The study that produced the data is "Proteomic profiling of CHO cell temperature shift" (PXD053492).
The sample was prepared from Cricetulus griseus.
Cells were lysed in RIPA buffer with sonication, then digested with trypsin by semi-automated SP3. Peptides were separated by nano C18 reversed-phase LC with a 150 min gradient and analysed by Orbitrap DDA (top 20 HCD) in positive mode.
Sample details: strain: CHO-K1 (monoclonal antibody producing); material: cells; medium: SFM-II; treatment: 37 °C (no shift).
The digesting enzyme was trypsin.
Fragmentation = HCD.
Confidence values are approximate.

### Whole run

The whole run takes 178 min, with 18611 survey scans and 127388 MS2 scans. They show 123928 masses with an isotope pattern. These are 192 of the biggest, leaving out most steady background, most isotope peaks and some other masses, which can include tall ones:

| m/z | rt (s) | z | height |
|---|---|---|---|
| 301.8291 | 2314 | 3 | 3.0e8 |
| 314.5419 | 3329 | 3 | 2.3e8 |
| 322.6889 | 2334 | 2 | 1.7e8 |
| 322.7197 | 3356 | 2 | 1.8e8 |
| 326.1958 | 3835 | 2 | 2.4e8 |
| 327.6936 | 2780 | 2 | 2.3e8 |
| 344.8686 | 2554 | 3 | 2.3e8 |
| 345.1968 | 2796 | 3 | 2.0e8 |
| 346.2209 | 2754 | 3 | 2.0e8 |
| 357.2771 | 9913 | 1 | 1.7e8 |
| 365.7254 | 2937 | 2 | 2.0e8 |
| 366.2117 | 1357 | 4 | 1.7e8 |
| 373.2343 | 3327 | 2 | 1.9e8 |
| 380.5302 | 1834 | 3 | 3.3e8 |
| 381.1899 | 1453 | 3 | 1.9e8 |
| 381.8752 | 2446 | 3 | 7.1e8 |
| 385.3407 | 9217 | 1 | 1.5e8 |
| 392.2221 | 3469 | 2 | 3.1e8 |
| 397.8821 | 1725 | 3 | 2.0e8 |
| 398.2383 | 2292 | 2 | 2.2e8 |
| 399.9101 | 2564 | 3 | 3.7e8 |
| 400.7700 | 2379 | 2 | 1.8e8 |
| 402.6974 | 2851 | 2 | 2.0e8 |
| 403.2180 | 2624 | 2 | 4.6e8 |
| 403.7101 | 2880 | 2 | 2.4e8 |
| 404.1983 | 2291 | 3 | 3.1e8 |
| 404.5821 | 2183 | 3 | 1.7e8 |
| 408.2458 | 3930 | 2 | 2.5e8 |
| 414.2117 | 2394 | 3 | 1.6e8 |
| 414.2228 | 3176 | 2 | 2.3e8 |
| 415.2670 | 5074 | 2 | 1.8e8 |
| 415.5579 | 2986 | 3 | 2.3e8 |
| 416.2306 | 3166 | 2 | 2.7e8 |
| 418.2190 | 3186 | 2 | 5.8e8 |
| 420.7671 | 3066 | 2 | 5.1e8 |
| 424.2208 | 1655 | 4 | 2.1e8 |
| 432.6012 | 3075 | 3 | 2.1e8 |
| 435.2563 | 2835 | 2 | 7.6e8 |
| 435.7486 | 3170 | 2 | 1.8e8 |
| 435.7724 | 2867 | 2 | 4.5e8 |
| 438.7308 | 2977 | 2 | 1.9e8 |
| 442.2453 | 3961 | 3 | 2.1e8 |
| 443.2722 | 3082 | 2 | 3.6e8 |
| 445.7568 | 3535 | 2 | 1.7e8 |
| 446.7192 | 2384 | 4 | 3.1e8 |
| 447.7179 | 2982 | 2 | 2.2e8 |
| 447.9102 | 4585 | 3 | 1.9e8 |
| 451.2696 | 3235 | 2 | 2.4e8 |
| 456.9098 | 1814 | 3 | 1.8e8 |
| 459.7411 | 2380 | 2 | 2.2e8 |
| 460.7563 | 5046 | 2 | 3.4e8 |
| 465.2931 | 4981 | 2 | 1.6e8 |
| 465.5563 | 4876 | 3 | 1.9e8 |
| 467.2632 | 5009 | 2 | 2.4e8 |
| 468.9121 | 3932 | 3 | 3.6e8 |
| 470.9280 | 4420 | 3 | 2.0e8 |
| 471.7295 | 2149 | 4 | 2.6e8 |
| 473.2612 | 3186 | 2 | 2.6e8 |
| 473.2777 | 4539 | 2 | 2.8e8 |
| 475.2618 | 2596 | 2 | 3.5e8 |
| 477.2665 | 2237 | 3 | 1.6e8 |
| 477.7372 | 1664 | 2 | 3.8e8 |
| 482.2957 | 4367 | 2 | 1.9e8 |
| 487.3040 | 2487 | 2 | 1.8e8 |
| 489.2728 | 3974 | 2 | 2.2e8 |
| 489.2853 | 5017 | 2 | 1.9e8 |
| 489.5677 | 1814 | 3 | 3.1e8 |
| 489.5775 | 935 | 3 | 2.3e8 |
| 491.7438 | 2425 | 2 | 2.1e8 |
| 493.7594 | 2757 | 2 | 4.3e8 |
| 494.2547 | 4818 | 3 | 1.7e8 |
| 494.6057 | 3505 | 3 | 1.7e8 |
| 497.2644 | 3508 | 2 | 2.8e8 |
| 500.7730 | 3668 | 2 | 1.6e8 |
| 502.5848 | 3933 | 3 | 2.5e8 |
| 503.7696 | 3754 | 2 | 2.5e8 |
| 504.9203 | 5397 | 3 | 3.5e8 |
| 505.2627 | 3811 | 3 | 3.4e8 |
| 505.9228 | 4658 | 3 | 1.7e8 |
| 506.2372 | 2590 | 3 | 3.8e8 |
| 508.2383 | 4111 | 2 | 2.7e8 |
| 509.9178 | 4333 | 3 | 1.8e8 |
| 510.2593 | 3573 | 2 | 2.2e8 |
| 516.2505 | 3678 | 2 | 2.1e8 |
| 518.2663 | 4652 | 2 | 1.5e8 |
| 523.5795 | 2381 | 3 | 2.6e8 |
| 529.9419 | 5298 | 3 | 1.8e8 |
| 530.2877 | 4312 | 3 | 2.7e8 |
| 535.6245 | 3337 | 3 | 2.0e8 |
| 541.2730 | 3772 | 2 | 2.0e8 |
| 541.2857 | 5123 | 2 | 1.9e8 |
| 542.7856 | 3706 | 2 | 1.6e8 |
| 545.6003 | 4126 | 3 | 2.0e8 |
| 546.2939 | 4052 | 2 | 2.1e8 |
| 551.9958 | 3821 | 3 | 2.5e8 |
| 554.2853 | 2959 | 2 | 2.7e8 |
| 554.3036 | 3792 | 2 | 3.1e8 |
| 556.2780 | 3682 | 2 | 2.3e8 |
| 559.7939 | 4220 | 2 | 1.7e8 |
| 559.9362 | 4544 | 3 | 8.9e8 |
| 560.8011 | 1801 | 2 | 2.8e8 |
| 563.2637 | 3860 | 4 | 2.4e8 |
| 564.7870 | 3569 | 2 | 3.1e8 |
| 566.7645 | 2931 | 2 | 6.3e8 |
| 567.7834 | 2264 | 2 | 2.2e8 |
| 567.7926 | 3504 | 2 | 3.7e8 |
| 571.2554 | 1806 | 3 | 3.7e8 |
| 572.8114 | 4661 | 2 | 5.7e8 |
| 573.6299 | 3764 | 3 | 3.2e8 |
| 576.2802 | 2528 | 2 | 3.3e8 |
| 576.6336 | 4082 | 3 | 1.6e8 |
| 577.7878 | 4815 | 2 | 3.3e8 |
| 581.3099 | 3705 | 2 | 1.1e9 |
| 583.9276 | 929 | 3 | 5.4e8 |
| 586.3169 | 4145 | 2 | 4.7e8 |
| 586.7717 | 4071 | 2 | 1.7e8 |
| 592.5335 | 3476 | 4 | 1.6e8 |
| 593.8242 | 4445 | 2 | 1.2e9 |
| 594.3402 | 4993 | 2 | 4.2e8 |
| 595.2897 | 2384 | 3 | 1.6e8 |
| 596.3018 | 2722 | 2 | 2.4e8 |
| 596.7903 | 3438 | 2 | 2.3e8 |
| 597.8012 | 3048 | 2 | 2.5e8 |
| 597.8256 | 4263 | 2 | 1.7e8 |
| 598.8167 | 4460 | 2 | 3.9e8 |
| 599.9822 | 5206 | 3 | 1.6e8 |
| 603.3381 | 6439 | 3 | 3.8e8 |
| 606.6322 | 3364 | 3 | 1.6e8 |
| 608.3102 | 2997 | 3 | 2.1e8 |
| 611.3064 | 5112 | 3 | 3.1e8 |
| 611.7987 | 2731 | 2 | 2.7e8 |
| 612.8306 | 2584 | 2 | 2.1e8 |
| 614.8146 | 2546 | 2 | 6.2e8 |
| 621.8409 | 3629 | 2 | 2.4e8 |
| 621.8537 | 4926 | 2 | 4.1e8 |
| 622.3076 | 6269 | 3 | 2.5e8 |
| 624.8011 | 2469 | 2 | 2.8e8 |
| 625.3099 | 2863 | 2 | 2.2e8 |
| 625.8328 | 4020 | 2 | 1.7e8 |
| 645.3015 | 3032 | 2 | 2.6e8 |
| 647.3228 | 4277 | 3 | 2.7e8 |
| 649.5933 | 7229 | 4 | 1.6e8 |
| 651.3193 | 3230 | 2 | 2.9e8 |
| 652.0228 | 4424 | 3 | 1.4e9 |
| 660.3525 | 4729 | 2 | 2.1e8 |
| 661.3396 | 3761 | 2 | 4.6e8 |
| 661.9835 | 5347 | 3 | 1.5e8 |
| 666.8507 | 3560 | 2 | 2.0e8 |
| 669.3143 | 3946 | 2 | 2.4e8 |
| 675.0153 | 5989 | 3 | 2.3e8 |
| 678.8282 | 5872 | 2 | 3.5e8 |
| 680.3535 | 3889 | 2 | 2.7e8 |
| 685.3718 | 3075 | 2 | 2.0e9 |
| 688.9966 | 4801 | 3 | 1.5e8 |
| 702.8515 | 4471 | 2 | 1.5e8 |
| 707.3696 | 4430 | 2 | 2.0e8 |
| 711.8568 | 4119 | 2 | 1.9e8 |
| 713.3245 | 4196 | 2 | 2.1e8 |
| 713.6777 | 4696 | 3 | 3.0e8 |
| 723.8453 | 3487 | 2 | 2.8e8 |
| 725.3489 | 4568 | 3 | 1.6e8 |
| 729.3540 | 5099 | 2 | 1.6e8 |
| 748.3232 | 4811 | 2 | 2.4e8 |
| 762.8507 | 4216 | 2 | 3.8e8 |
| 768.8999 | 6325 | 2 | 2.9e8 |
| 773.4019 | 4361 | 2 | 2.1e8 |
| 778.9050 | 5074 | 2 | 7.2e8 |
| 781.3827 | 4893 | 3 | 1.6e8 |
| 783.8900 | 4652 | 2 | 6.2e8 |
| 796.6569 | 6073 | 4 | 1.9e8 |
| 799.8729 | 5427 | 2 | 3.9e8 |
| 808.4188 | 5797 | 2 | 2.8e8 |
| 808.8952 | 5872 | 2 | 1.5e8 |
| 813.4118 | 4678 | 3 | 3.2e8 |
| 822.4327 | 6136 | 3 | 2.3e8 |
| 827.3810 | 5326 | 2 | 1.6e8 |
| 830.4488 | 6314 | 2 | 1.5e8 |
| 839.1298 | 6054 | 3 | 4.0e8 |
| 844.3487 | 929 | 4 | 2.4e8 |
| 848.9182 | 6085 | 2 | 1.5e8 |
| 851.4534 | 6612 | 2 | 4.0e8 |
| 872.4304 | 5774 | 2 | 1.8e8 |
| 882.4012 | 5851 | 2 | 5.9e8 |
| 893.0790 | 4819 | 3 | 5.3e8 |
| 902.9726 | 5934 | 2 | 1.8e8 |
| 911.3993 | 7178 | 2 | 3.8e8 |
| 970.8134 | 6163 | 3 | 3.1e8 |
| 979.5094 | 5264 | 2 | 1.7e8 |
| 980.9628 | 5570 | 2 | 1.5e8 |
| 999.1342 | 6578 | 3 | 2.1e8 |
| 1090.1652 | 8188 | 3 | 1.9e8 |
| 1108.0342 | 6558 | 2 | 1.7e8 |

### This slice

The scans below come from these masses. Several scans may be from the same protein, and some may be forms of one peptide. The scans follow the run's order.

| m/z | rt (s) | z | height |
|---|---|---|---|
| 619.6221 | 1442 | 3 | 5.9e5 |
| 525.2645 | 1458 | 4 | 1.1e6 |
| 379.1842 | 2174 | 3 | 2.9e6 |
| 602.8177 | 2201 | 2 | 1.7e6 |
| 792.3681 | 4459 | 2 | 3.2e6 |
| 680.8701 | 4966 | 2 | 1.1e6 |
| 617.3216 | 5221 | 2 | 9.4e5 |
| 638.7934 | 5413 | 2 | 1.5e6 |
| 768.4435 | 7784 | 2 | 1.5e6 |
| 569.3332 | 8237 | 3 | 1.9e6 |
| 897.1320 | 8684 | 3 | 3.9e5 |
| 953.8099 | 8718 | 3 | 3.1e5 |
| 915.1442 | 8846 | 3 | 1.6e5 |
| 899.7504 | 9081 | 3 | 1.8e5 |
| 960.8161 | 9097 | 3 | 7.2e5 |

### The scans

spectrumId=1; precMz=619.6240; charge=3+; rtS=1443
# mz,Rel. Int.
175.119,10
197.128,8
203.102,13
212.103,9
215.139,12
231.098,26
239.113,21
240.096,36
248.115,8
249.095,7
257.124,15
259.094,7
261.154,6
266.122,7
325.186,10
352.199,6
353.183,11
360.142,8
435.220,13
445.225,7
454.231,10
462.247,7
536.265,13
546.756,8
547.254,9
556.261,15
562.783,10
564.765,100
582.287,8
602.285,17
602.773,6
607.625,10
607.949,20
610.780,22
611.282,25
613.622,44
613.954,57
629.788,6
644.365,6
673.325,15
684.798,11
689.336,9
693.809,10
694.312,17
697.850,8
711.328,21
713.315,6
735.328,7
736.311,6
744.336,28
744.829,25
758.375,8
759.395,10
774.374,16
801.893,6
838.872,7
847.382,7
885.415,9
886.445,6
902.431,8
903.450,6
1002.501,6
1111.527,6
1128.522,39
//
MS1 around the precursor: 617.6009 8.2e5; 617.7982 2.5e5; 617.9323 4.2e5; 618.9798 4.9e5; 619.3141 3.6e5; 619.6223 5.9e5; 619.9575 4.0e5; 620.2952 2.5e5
Proposed peptide: QQITEEPEQTHTSSNK
Probability: 99%
Could also be: none found
Source protein: Ras-related protein Rab-23 (Rab23, A0A8C2QEY0)
Interpreted peaks:
| m/z | ion |
|---|---|
| 261.154 | y2 |
| 435.220 | y4 |
| 536.265 | y5 |
| 673.325 | y6 |
| 774.374 | y7 |
| 902.431 | y8 |
| 1128.522 | y10 |
| 564.765 | y10^2 |
| 693.809 | y12^2 |
| 744.336 | y13^2 |
| 257.124 | b2 |
| 885.415 | y8-NH3 |
| 684.798 | y12-H2O^2 |
| 735.328 | y13-H2O^2 |
| 239.113 | b2-H2O |
| 240.096 | b2-NH3 |
| 352.199 | b3-H2O |
| 353.183 | b3-NH3 |
| 454.231 | b4-NH3 |
| 582.287 | b5-H2O |
| 711.328 | b6-H2O |
| 613.622 | prec-H2O^3 |
| 613.954 | prec-NH3^3 |
| 197.128 | int(IT-H2O) |
| 203.102 | int(TE-CO) |
| 215.139 | int(IT) |
| 231.098 | int(TE) |
| 259.094 | int(EE) |
| 360.142 | int(TEE) |
| 694.312 | int(PEQTHT) |

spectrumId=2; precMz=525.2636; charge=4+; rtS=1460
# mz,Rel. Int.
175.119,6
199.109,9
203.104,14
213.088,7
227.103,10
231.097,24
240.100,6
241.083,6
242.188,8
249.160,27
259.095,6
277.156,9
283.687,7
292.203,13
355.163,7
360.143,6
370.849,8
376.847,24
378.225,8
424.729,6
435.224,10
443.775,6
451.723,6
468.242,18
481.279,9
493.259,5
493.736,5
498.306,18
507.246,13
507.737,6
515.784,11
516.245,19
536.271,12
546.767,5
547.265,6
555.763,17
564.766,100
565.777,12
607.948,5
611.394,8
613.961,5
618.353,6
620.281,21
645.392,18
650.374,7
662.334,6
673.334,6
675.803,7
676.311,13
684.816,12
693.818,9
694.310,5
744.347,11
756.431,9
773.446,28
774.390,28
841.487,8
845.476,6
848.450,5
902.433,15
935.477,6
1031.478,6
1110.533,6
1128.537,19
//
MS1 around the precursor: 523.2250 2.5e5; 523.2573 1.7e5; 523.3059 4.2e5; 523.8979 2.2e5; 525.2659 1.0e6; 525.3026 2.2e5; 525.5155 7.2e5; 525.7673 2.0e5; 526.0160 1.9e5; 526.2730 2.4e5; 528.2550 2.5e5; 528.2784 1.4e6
Against scan 1, this peptide measures about 241.18 Da heavier. The peaks in common include scan 1's y5, y6, y7, y8, y10, y10^2, y12^2 and y13^2. Moved by the same mass: scan 1's b2 to 498.306 (b4 here).
Proposed peptide: LKQQITEEPEQTHTSSNK
Probability: 99%
Could also be: none found
Source protein: Ras-related protein Rab-23 (Rab23, A0A8C2QEY0)
Interpreted peaks:
| m/z | ion |
|---|---|
| 435.224 | y4 |
| 536.271 | y5 |
| 673.334 | y6 |
| 774.390 | y7 |
| 902.433 | y8 |
| 451.723 | y8^2 |
| 1031.478 | y9 |
| 516.245 | y9^2 |
| 1128.537 | y10 |
| 564.766 | y10^2 |
| 376.847 | y10^3 |
| 693.818 | y12^2 |
| 744.347 | y13^2 |
| 662.334 | y17^3 |
| 242.188 | b2 |
| 498.306 | b4 |
| 611.394 | b5 |
| 841.487 | b7 |
| 507.246 | y9-H2O^2 |
| 507.737 | y9-NH3^2 |
| 1110.533 | y10-H2O |
| 555.763 | y10-H2O^2 |
| 620.281 | y11-H2O^2 |
| 684.816 | y12-H2O^2 |
| 481.279 | b4-NH3 |
| 199.109 | int(EP-CO) |
| 203.104 | int(TE-CO) |
| 213.088 | int(TE-H2O) |
| 227.103 | int(EP) |
| 231.097 | int(TE) |
| 241.083 | int(EE-H2O) |
| 259.095 | int(EE) |
| 355.163 | int(PEQ) |
| 360.143 | int(TEE) |

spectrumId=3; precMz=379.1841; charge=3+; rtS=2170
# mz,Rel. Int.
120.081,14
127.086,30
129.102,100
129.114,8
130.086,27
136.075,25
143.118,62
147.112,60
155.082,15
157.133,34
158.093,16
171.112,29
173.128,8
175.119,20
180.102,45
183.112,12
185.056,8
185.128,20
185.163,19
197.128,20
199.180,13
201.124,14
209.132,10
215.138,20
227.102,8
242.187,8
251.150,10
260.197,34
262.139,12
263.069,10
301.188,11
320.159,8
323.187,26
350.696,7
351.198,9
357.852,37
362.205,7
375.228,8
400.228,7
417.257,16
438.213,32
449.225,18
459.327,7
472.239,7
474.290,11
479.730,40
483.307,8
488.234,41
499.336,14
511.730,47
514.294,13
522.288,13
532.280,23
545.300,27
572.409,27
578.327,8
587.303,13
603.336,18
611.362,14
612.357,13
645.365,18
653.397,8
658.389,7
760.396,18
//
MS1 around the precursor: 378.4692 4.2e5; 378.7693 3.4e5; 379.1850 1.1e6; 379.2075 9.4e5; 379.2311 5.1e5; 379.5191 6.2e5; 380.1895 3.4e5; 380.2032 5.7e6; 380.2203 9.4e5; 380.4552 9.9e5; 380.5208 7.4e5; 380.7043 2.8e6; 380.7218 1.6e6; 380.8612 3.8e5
Proposed peptide: LM[+15.9949]DDLDRNK
Probability: 99%
Could also be: none found
Source protein: Protein S100-A4 (H671_1g1493, A0A061IQJ9)
Interpreted peaks:
| m/z | ion |
|---|---|
| 147.112 | y1 |
| 417.257 | y3 |
| 209.132 | y3^2 |
| 532.280 | y4 |
| 645.365 | y5 |
| 323.187 | y5^2 |
| 760.396 | y6 |
| 438.213 | y7^2 |
| 511.730 | y8^2 |
| 129.102 | y1-H2O |
| 130.086 | y1-NH3 |
| 400.228 | y3-NH3 |
| 479.730 | y8-CH4SO^2 |
| 197.128 | b2-CH4SO |
| 357.852 | prec-CH4SO^3 |
| 129.114 | imm. R |

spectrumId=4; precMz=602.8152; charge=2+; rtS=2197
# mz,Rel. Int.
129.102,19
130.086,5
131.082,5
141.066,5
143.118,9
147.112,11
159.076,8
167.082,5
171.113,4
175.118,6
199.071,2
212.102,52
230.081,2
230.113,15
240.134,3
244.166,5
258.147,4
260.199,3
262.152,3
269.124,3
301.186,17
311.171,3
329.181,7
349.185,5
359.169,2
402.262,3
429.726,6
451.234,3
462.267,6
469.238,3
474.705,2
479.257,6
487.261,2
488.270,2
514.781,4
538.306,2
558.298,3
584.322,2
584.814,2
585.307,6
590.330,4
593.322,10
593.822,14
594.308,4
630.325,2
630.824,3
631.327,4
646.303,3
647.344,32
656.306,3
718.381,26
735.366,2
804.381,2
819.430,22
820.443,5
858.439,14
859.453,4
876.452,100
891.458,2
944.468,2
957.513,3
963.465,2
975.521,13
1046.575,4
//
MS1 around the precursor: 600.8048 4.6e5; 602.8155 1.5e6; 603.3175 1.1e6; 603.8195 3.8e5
Proposed peptide: ASAVGTAGQLSSR
Probability: 99%
Could also be: none found
Source protein: Integrator complex assembly factor BRAT1 (Brat1, A0A8C2MC77)
Interpreted peaks:
| m/z | ion |
|---|---|
| 175.118 | y1 |
| 262.152 | y2 |
| 349.185 | y3 |
| 462.267 | y4 |
| 590.330 | y5 |
| 647.344 | y6 |
| 718.381 | y7 |
| 819.430 | y8 |
| 876.452 | y9 |
| 975.521 | y10 |
| 488.270 | y10^2 |
| 1046.575 | y11 |
| 159.076 | b2 |
| 230.113 | b3 |
| 329.181 | b4 |
| 558.298 | b7 |
| 630.325 | y6-NH3 |
| 858.439 | y9-H2O |
| 429.726 | y9-H2O^2 |
| 957.513 | y10-H2O |
| 479.257 | y10-H2O^2 |
| 514.781 | y11-H2O^2 |
| 141.066 | b2-H2O |
| 212.102 | b3-H2O |
| 311.171 | b4-H2O |
| 469.238 | b6-H2O |
| 131.082 | a2 |
| 301.186 | a4 |
| 593.822 | prec-H2O^2 |
| 594.308 | prec-NH3^2 |
| 143.118 | int(AV-CO) |
| 171.113 | int(AV) |
| 240.134 | int(SAV-H2O) |
| 258.147 | int(SAV) |

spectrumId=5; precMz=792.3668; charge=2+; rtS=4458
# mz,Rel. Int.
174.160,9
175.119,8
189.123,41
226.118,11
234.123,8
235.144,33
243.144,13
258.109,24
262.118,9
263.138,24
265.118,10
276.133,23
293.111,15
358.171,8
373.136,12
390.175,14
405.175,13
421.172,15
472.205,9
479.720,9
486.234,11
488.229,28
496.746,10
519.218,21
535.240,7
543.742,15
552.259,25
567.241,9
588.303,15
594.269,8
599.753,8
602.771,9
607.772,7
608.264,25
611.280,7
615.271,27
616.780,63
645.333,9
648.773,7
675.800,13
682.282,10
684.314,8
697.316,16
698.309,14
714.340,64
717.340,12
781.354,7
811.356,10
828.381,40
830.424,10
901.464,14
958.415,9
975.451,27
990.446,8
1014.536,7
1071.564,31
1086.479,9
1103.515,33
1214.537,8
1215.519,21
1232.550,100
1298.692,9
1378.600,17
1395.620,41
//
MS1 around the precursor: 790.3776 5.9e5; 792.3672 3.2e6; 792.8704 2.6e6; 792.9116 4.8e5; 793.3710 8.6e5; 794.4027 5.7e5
Proposed peptide: NKDQEVNFQEYVA
Probability: 99%
Could also be: none found
Source protein: Protein S100-A4 (H671_1g1493, A0A061IQJ9)
Interpreted peaks:
| m/z | ion |
|---|---|
| 189.123 | y2 |
| 243.144 | b2 |
| 358.171 | b3 |
| 486.234 | b4 |
| 615.271 | b5 |
| 714.340 | b6 |
| 828.381 | b7 |
| 975.451 | b8 |
| 488.229 | b8^2 |
| 1103.515 | b9 |
| 552.259 | b9^2 |
| 1232.550 | b10 |
| 616.780 | b10^2 |
| 1395.620 | b11 |
| 698.309 | b11^2 |
| 226.118 | b2-NH3 |
| 697.316 | b6-NH3 |
| 811.356 | b7-NH3 |
| 958.415 | b8-NH3 |
| 479.720 | b8-NH3^2 |
| 1086.479 | b9-NH3 |
| 543.742 | b9-NH3^2 |
| 1214.537 | b10-H2O |
| 1215.519 | b10-NH3 |
| 607.772 | b10-H2O^2 |
| 608.264 | b10-NH3^2 |
| 1378.600 | b11-NH3 |
| 234.123 | int(NF-CO) |
| 235.144 | int(YV-CO) |
| 258.109 | int(QE) |
| 262.118 | int(NF) |
| 263.138 | int(YV) |
| 265.118 | int(EY-CO) |
| 276.133 | int(FQ) |
| 293.111 | int(EY) |
| 373.136 | int(DQE) |
| 390.175 | int(NFQ) |
| 405.175 | int(FQE) |
| 421.172 | int(QEY) |
| 472.205 | int(DQEV) |
| 519.218 | int(NFQE) |

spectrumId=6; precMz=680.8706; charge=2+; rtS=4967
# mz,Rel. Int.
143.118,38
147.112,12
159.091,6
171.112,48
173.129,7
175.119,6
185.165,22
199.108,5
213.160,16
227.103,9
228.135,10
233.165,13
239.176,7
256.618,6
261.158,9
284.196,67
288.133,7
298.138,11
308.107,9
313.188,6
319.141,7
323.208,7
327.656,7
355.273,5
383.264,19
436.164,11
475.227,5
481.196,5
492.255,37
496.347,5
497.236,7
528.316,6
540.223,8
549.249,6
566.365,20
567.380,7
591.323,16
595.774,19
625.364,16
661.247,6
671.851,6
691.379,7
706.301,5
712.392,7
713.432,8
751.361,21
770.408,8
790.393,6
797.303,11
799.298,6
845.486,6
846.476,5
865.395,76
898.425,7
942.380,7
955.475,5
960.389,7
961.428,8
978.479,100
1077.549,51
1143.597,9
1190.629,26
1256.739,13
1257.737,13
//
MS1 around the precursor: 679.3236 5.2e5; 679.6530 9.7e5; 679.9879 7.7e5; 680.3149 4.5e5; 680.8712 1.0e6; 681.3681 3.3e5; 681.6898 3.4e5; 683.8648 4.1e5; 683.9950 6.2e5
Proposed peptide: AVLVLNC[+57.0215]VGPYR
Probability: 99%
Could also be: none found
Source protein: Saccharopine dehydrogenase-like oxidoreductase (Sccpdh, A0A3L7HIG1)
Interpreted peaks:
| m/z | ion |
|---|---|
| 175.119 | y1 |
| 492.255 | y4 |
| 591.323 | y5 |
| 751.361 | y6 |
| 865.395 | y7 |
| 978.479 | y8 |
| 1077.549 | y9 |
| 1190.629 | y10 |
| 171.112 | b2 |
| 284.196 | b3 |
| 383.264 | b4 |
| 496.347 | b5 |
| 475.227 | y4-NH3 |
| 143.118 | a2 |
| 185.165 | int(VL-CO) |
| 213.160 | int(VL) |
| 228.135 | int(LN) |

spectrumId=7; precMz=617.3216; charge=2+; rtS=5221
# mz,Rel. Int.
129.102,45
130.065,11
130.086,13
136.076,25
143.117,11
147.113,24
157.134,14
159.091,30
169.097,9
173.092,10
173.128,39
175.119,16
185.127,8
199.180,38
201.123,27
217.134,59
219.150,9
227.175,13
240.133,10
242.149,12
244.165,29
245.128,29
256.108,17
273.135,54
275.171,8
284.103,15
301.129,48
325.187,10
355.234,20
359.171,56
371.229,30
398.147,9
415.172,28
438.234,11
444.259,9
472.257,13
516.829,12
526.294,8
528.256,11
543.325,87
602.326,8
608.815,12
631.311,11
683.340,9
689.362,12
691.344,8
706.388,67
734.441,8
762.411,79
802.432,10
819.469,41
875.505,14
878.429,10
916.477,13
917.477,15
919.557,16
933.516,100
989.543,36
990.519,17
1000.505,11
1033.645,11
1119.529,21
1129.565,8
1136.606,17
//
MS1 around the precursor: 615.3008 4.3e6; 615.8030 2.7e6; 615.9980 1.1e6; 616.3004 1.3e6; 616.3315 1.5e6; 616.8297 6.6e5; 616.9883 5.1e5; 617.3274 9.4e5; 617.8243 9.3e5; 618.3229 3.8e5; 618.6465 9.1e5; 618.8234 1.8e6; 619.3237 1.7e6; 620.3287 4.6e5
Proposed peptide: NWNLYPASLR
Probability: 99%
Could also be: none found
Source protein: tRNA (guanine(6)-N(2))-methyltransferase THUMP3 (Thumpd3, A0A8C2QP91)
Interpreted peaks:
| m/z | ion |
|---|---|
| 175.119 | y1 |
| 543.325 | y5 |
| 706.388 | y6 |
| 819.469 | y7 |
| 933.516 | y8 |
| 301.129 | b2 |
| 415.172 | b3 |
| 528.256 | b4 |
| 526.294 | y5-NH3 |
| 689.362 | y6-NH3 |
| 284.103 | b2-NH3 |
| 398.147 | b3-NH3 |
| 273.135 | a2 |
| 608.815 | prec-NH3^2 |
| 136.076 | imm. Y |
| 159.091 | imm. W |

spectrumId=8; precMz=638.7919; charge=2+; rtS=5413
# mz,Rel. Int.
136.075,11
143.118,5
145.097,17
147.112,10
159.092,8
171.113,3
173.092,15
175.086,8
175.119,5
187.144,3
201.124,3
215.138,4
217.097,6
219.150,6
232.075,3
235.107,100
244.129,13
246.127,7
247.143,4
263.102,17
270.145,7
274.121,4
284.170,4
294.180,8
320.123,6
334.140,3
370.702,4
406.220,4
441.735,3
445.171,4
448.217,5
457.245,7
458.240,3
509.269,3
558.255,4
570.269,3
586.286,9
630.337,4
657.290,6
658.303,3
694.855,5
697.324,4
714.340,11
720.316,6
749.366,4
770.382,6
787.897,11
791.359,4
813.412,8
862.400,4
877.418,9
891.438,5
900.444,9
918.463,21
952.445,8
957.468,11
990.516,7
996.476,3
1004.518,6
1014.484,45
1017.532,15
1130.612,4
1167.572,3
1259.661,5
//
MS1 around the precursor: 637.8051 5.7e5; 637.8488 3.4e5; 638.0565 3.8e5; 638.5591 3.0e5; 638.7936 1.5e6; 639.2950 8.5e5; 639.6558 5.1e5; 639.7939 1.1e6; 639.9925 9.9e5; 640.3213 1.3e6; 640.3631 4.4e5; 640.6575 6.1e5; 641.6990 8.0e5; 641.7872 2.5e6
Proposed peptide: DFGGSVQEYFK
Probability: 99%
Could also be: none found
Source protein: tRNA (guanine(6)-N(2))-methyltransferase THUMP3 (Thumpd3, A0A8C2QP91)
Interpreted peaks:
| m/z | ion |
|---|---|
| 147.112 | y1 |
| 294.180 | y2 |
| 457.245 | y3 |
| 586.286 | y4 |
| 714.340 | y5 |
| 813.412 | y6 |
| 900.444 | y7 |
| 957.468 | y8 |
| 1014.484 | y9 |
| 263.102 | b2 |
| 320.123 | b3 |
| 697.324 | y5-NH3 |
| 996.476 | y9-H2O |
| 235.107 | a2 |
| 244.129 | int(GSV) |
| 136.075 | imm. Y |

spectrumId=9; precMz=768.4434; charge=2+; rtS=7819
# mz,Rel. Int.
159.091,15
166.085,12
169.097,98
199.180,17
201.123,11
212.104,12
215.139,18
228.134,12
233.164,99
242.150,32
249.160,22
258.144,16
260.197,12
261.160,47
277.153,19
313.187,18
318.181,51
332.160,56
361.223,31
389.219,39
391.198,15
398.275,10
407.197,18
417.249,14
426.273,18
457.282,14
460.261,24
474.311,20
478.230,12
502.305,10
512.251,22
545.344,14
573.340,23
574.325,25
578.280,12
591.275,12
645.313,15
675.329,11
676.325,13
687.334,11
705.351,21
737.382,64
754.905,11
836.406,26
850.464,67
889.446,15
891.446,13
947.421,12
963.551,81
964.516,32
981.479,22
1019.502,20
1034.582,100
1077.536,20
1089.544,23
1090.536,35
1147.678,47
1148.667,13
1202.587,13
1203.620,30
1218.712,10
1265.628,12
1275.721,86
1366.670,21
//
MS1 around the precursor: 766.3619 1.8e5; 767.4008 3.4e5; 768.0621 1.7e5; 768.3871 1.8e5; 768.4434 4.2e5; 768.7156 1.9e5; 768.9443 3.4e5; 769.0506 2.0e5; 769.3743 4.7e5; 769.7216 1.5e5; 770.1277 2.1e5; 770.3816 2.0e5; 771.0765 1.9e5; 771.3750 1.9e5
Proposed peptide: FLGALALIYNEALK
Probability: 99%
Could also be: none found
Source protein: Protein S100-A4 (H671_1g1493, A0A061IQJ9)
Interpreted peaks:
| m/z | ion |
|---|---|
| 260.197 | y2 |
| 574.325 | y5 |
| 737.382 | y6 |
| 850.464 | y7 |
| 963.551 | y8 |
| 1034.582 | y9 |
| 1147.678 | y10 |
| 1218.712 | y11 |
| 1275.721 | y12 |
| 261.160 | b2 |
| 318.181 | b3 |
| 389.219 | b4 |
| 502.305 | b5 |
| 573.340 | b6 |
| 233.164 | a2 |
| 361.223 | a4 |
| 474.311 | a5 |
| 545.344 | a6 |
| 242.150 | int(LGA) |
| 249.160 | int(IY-CO) |
| 277.153 | int(IY) |
| 313.187 | int(GALA) |
| 391.198 | int(IYN) |

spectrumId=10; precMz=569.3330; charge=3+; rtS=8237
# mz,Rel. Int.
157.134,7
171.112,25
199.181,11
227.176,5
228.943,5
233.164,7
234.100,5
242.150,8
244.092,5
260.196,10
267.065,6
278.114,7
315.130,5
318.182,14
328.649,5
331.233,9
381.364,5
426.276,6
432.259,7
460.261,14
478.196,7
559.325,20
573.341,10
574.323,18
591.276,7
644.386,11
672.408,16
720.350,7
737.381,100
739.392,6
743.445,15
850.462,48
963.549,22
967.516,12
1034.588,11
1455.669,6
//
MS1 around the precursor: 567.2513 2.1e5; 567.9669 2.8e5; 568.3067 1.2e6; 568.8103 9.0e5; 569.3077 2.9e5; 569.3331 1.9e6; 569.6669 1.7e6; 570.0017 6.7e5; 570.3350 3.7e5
Relative to scan 9, this peptide measures about 170.10 Da heavier. The peaks in common include scan 9's y2, y5, y6, y7, y8 and y9. Moved by the same mass: that scan's b4 to 559.325 (b6 here), b5 to 672.408 (b7 here), b6 to 743.445 (b8 here).
Proposed peptide: VAFLGALALIYNEALK
Probability: 99%
Could also be: none found
Source protein: Protein S100-A4 (H671_1g1493, A0A061IQJ9)
Interpreted peaks:
| m/z | ion |
|---|---|
| 260.196 | y2 |
| 331.233 | y3 |
| 574.323 | y5 |
| 737.381 | y6 |
| 850.462 | y7 |
| 963.549 | y8 |
| 1034.588 | y9 |
| 171.112 | b2 |
| 318.182 | b3 |
| 559.325 | b6 |
| 672.408 | b7 |
| 743.445 | b8 |
| 720.350 | y6-NH3 |
| 199.181 | int(LI-CO) |
| 227.176 | int(LI) |
| 242.150 | int(LGA) |
| 244.092 | int(NE) |
| 278.114 | int(YN) |
| 315.130 | int(NEA) |
| 478.196 | int(YNEA) |

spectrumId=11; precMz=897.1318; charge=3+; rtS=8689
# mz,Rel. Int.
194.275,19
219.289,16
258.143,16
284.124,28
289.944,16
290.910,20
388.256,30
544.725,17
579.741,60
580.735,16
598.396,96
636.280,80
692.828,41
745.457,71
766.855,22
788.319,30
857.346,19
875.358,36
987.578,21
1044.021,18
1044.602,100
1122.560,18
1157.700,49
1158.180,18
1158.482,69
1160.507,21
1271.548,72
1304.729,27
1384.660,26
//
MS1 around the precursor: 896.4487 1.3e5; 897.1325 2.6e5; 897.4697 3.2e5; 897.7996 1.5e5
Proposed peptide: TPNC[+57.0215]SDLSPDALLFLGELFPILQK as its M+1 isotope
Probability: 85%
Could also be: none found
Source protein: Integrator complex assembly factor BRAT1 (Brat1, A0A8C2MC77)
Interpreted peaks:
| m/z | ion |
|---|---|
| 388.256 | y3 |
| 598.396 | y5 |
| 745.457 | y6 |
| 987.578 | y8 |
| 1044.602 | y9 |
| 1157.700 | y10 |
| 788.319 | b7 |
| 875.358 | b8 |
| 1158.482 | b11 |
| 1271.548 | b12 |
| 1384.660 | b13 |
| 258.143 | y2-NH3 |
| 857.346 | b8-H2O |
| 284.124 | int(PDA) |

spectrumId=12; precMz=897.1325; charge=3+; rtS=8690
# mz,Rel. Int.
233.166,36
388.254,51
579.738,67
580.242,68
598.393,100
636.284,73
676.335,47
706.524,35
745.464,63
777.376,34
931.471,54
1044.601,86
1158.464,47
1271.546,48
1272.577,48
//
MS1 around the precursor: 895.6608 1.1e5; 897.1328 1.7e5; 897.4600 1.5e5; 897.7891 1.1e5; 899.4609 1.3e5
Proposed peptide: TPNC[+57.0215]SDLSPDALLFLGELFPILQK as its M+1 isotope
Probability: 90%
Could also be: none found
Source protein: Integrator complex assembly factor BRAT1 (Brat1, A0A8C2MC77)
Interpreted peaks:
| m/z | ion |
|---|---|
| 388.254 | y3 |
| 598.393 | y5 |
| 745.464 | y6 |
| 1044.601 | y9 |
| 1158.464 | b11 |
| 1271.546 | b12 |

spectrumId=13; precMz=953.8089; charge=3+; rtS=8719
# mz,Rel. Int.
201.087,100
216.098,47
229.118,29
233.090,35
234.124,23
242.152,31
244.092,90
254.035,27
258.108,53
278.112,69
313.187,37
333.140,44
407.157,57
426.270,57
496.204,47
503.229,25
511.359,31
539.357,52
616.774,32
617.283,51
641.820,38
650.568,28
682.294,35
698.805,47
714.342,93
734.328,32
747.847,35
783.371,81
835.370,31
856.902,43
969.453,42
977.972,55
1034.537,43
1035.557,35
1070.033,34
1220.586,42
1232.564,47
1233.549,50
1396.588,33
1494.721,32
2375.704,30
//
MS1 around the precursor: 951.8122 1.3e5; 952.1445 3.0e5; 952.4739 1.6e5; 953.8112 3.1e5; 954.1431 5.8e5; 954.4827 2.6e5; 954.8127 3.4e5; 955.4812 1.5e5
Compared with scan 5, this peptide measures about 1275.69 Da heavier. The peaks in common include that scan's b6, b10 and b10^2.
Proposed peptide: NKDQEVNFQEYVAFLGALALIYNEA
Probability: 90%
Could also be: none found
Source protein: Protein S100-A4 (H671_1g1493, A0A061IQJ9)
Interpreted peaks:
| m/z | ion |
|---|---|
| 333.140 | y3 |
| 496.204 | y4 |
| 1034.537 | y10 |
| 714.342 | b6 |
| 1232.564 | b10 |
| 616.774 | b10^2 |
| 747.847 | b12^2 |
| 783.371 | b13^2 |
| 856.902 | b14^2 |
| 201.087 | y2-H2O |
| 242.152 | int(LGA) |
| 313.187 | int(GALA) |
| 407.157 | int(YNE) |

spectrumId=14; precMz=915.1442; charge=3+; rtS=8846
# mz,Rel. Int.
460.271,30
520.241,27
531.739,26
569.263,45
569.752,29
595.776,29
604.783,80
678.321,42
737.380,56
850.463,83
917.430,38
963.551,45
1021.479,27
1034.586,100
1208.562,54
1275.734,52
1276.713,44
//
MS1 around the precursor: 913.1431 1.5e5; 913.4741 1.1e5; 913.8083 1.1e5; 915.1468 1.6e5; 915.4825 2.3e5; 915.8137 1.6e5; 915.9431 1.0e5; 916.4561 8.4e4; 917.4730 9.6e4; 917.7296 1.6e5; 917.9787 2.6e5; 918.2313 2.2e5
Compared with scan 10, the neutral mass is about 1037.43 Da heavier. Recurring here: scan 10's y6, y7, y8 and y9. Shifted by that mass: that scan's b2 to 1208.562 (b10 here).
Proposed peptide: QEVNFQEYVAFLGALALIYNEALK
Probability: 90%
Could also be: none found
Source protein: Protein S100-A4 (H671_1g1493, A0A061IQJ9)
Interpreted peaks:
| m/z | ion |
|---|---|
| 460.271 | y4 |
| 737.380 | y6 |
| 850.463 | y7 |
| 963.551 | y8 |
| 1034.586 | y9 |
| 1275.734 | y12 |
| 1208.562 | b10 |
| 520.241 | int(QEYV) |

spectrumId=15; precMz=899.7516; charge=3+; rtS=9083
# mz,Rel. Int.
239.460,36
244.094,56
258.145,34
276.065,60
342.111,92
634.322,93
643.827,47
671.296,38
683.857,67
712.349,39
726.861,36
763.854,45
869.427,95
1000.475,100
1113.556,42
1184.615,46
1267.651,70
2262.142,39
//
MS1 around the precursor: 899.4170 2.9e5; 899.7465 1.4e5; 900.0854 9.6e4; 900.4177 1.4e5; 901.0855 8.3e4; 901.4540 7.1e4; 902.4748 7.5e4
Proposed peptide: SPQSLLQDMLATVGILEENEADC[+57.0215]Y as its M+1 isotope
Probability: 60%
Could also be: none found
Source protein: Integrator complex assembly factor BRAT1 (Brat1, A0A8C2MC77), if the peptide is right
Interpreted peaks:
| m/z | ion |
|---|---|
| 342.111 | y2 |
| 869.427 | b8 |
| 1000.475 | b9 |
| 1113.556 | b10 |
| 1267.651 | b12-H2O |
| 244.094 | int(QD) |
| 258.145 | int(TVG) |
| 276.065 | int(DC[+57.0215]) |

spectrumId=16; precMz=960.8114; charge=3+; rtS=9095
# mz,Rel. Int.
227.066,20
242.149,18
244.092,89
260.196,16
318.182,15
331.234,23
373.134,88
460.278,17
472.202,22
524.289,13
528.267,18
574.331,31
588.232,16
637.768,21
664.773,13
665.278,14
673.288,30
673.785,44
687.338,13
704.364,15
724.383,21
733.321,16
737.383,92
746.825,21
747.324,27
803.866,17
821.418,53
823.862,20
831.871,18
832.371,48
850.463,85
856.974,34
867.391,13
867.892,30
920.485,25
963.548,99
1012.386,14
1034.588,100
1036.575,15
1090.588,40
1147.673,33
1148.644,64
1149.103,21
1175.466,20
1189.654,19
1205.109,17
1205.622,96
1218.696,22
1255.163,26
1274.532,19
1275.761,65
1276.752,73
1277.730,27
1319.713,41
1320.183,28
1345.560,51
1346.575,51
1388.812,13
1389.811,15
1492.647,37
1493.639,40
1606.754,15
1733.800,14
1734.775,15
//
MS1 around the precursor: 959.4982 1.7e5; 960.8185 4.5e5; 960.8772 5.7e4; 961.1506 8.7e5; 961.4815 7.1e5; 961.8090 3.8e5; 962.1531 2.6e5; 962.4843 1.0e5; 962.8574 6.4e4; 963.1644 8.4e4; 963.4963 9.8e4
Against scan 14, the neutral mass is about 137.00 Da heavier. Recurring here: scan 14's y4, y6, y7, y8 and y9. Moved by the same mass: scan 14's b10 to 1345.560 (b11 here).
Proposed peptide: DQEVNFQEYVAFLGALALIYNEALK and a sodium ion in place of a proton (+21.982 Da), position not fixed by the fragments
Probability: 90%
Could also be: none found
Source protein: Protein S100-A4 (H671_1g1493, A0A061IQJ9)
Interpreted peaks:
| m/z | ion |
|---|---|
| 260.196 | y2 |
| 331.234 | y3 |
| 460.278 | y4 |
| 737.383 | y6 |
| 850.463 | y7 |
| 963.548 | y8 |
| 1034.588 | y9 |
| 1147.673 | y10 |
| 574.331 | y10^2 |
| 1218.696 | y11 |
| 1388.812 | y13 |
| 1205.109 | y21^2 |
| 244.092 | b2 |
| 373.134 | b3 |
| 472.202 | b4 |
| 733.321 | b6 |
| 1012.386 | b8 |
| 1175.466 | b9 |
| 1274.532 | b10 |
| 1345.560 | b11 |
| 1492.647 | b12 |
| 1733.800 | b15 |
| 227.066 | b2-NH3 |
| 242.149 | int(LGA) |
| 318.182 | int(VAF) |
| 1346.575 | b11 M+1 |
| 1389.811 | y13 M+1 |
| 1493.639 | b12 M+1 |

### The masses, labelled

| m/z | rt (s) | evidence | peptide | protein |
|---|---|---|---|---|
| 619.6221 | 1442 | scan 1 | QQITEEPEQTHTSSNK | Rab23 |
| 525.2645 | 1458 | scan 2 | LKQQITEEPEQTHTSSNK | Rab23 |
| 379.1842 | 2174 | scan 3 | LM[+15.9949]DDLDRNK | Protein S100-A4 (A0A061IQJ9) |
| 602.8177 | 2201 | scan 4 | ASAVGTAGQLSSR | Brat1 |
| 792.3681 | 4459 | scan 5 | NKDQEVNFQEYVA | Protein S100-A4 (A0A061IQJ9) |
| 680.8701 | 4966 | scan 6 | AVLVLNC[+57.0215]VGPYR | Sccpdh |
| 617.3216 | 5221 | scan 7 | NWNLYPASLR | Thumpd3 |
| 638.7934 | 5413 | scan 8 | DFGGSVQEYFK | Thumpd3 |
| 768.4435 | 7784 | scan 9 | FLGALALIYNEALK | Protein S100-A4 (A0A061IQJ9) |
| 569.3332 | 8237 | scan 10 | VAFLGALALIYNEALK | Protein S100-A4 (A0A061IQJ9) |
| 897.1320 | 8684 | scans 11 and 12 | TPNC[+57.0215]SDLSPDALLFLGELFPILQK as its M+1 isotope | Brat1 |
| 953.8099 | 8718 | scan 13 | NKDQEVNFQEYVAFLGALALIYNEA | Protein S100-A4 (A0A061IQJ9) |
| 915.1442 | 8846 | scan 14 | QEVNFQEYVAFLGALALIYNEALK | Protein S100-A4 (A0A061IQJ9) |
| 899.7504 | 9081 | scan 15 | SPQSLLQDMLATVGILEENEADC[+57.0215]Y as its M+1 isotope (uncertain) | Brat1, if the peptide is right |
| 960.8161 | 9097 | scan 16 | DQEVNFQEYVAFLGALALIYNEALK and a sodium ion in place of a proton (+21.982 Da), position not fixed by the fragments | Protein S100-A4 (A0A061IQJ9) |

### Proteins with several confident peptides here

- Scans 1 and 2: 2 peptides of Ras-related protein Rab-23 (Rab23, A0A8C2QEY0). These scans cover residues 173-190 of its 237 residues.
- Scans 3, 5, 9, 10, 13, 14 and 16: 7 peptides of Protein S100-A4 (H671_1g1493, A0A061IQJ9). These scans cover residues 215-248 of its 248 residues.
- Scans 4, 11 and 12: 2 peptides of Integrator complex assembly factor BRAT1 (Brat1, A0A8C2MC77). These scans cover residues 508-531 and 587-599 of its 846 residues. Scan 15 may belong here too.
- Scans 7 and 8: 2 peptides of tRNA (guanine(6)-N(2))-methyltransferase THUMP3 (Thumpd3, A0A8C2QP91). These scans cover residues 248-258 and 419-428 of its 503 residues.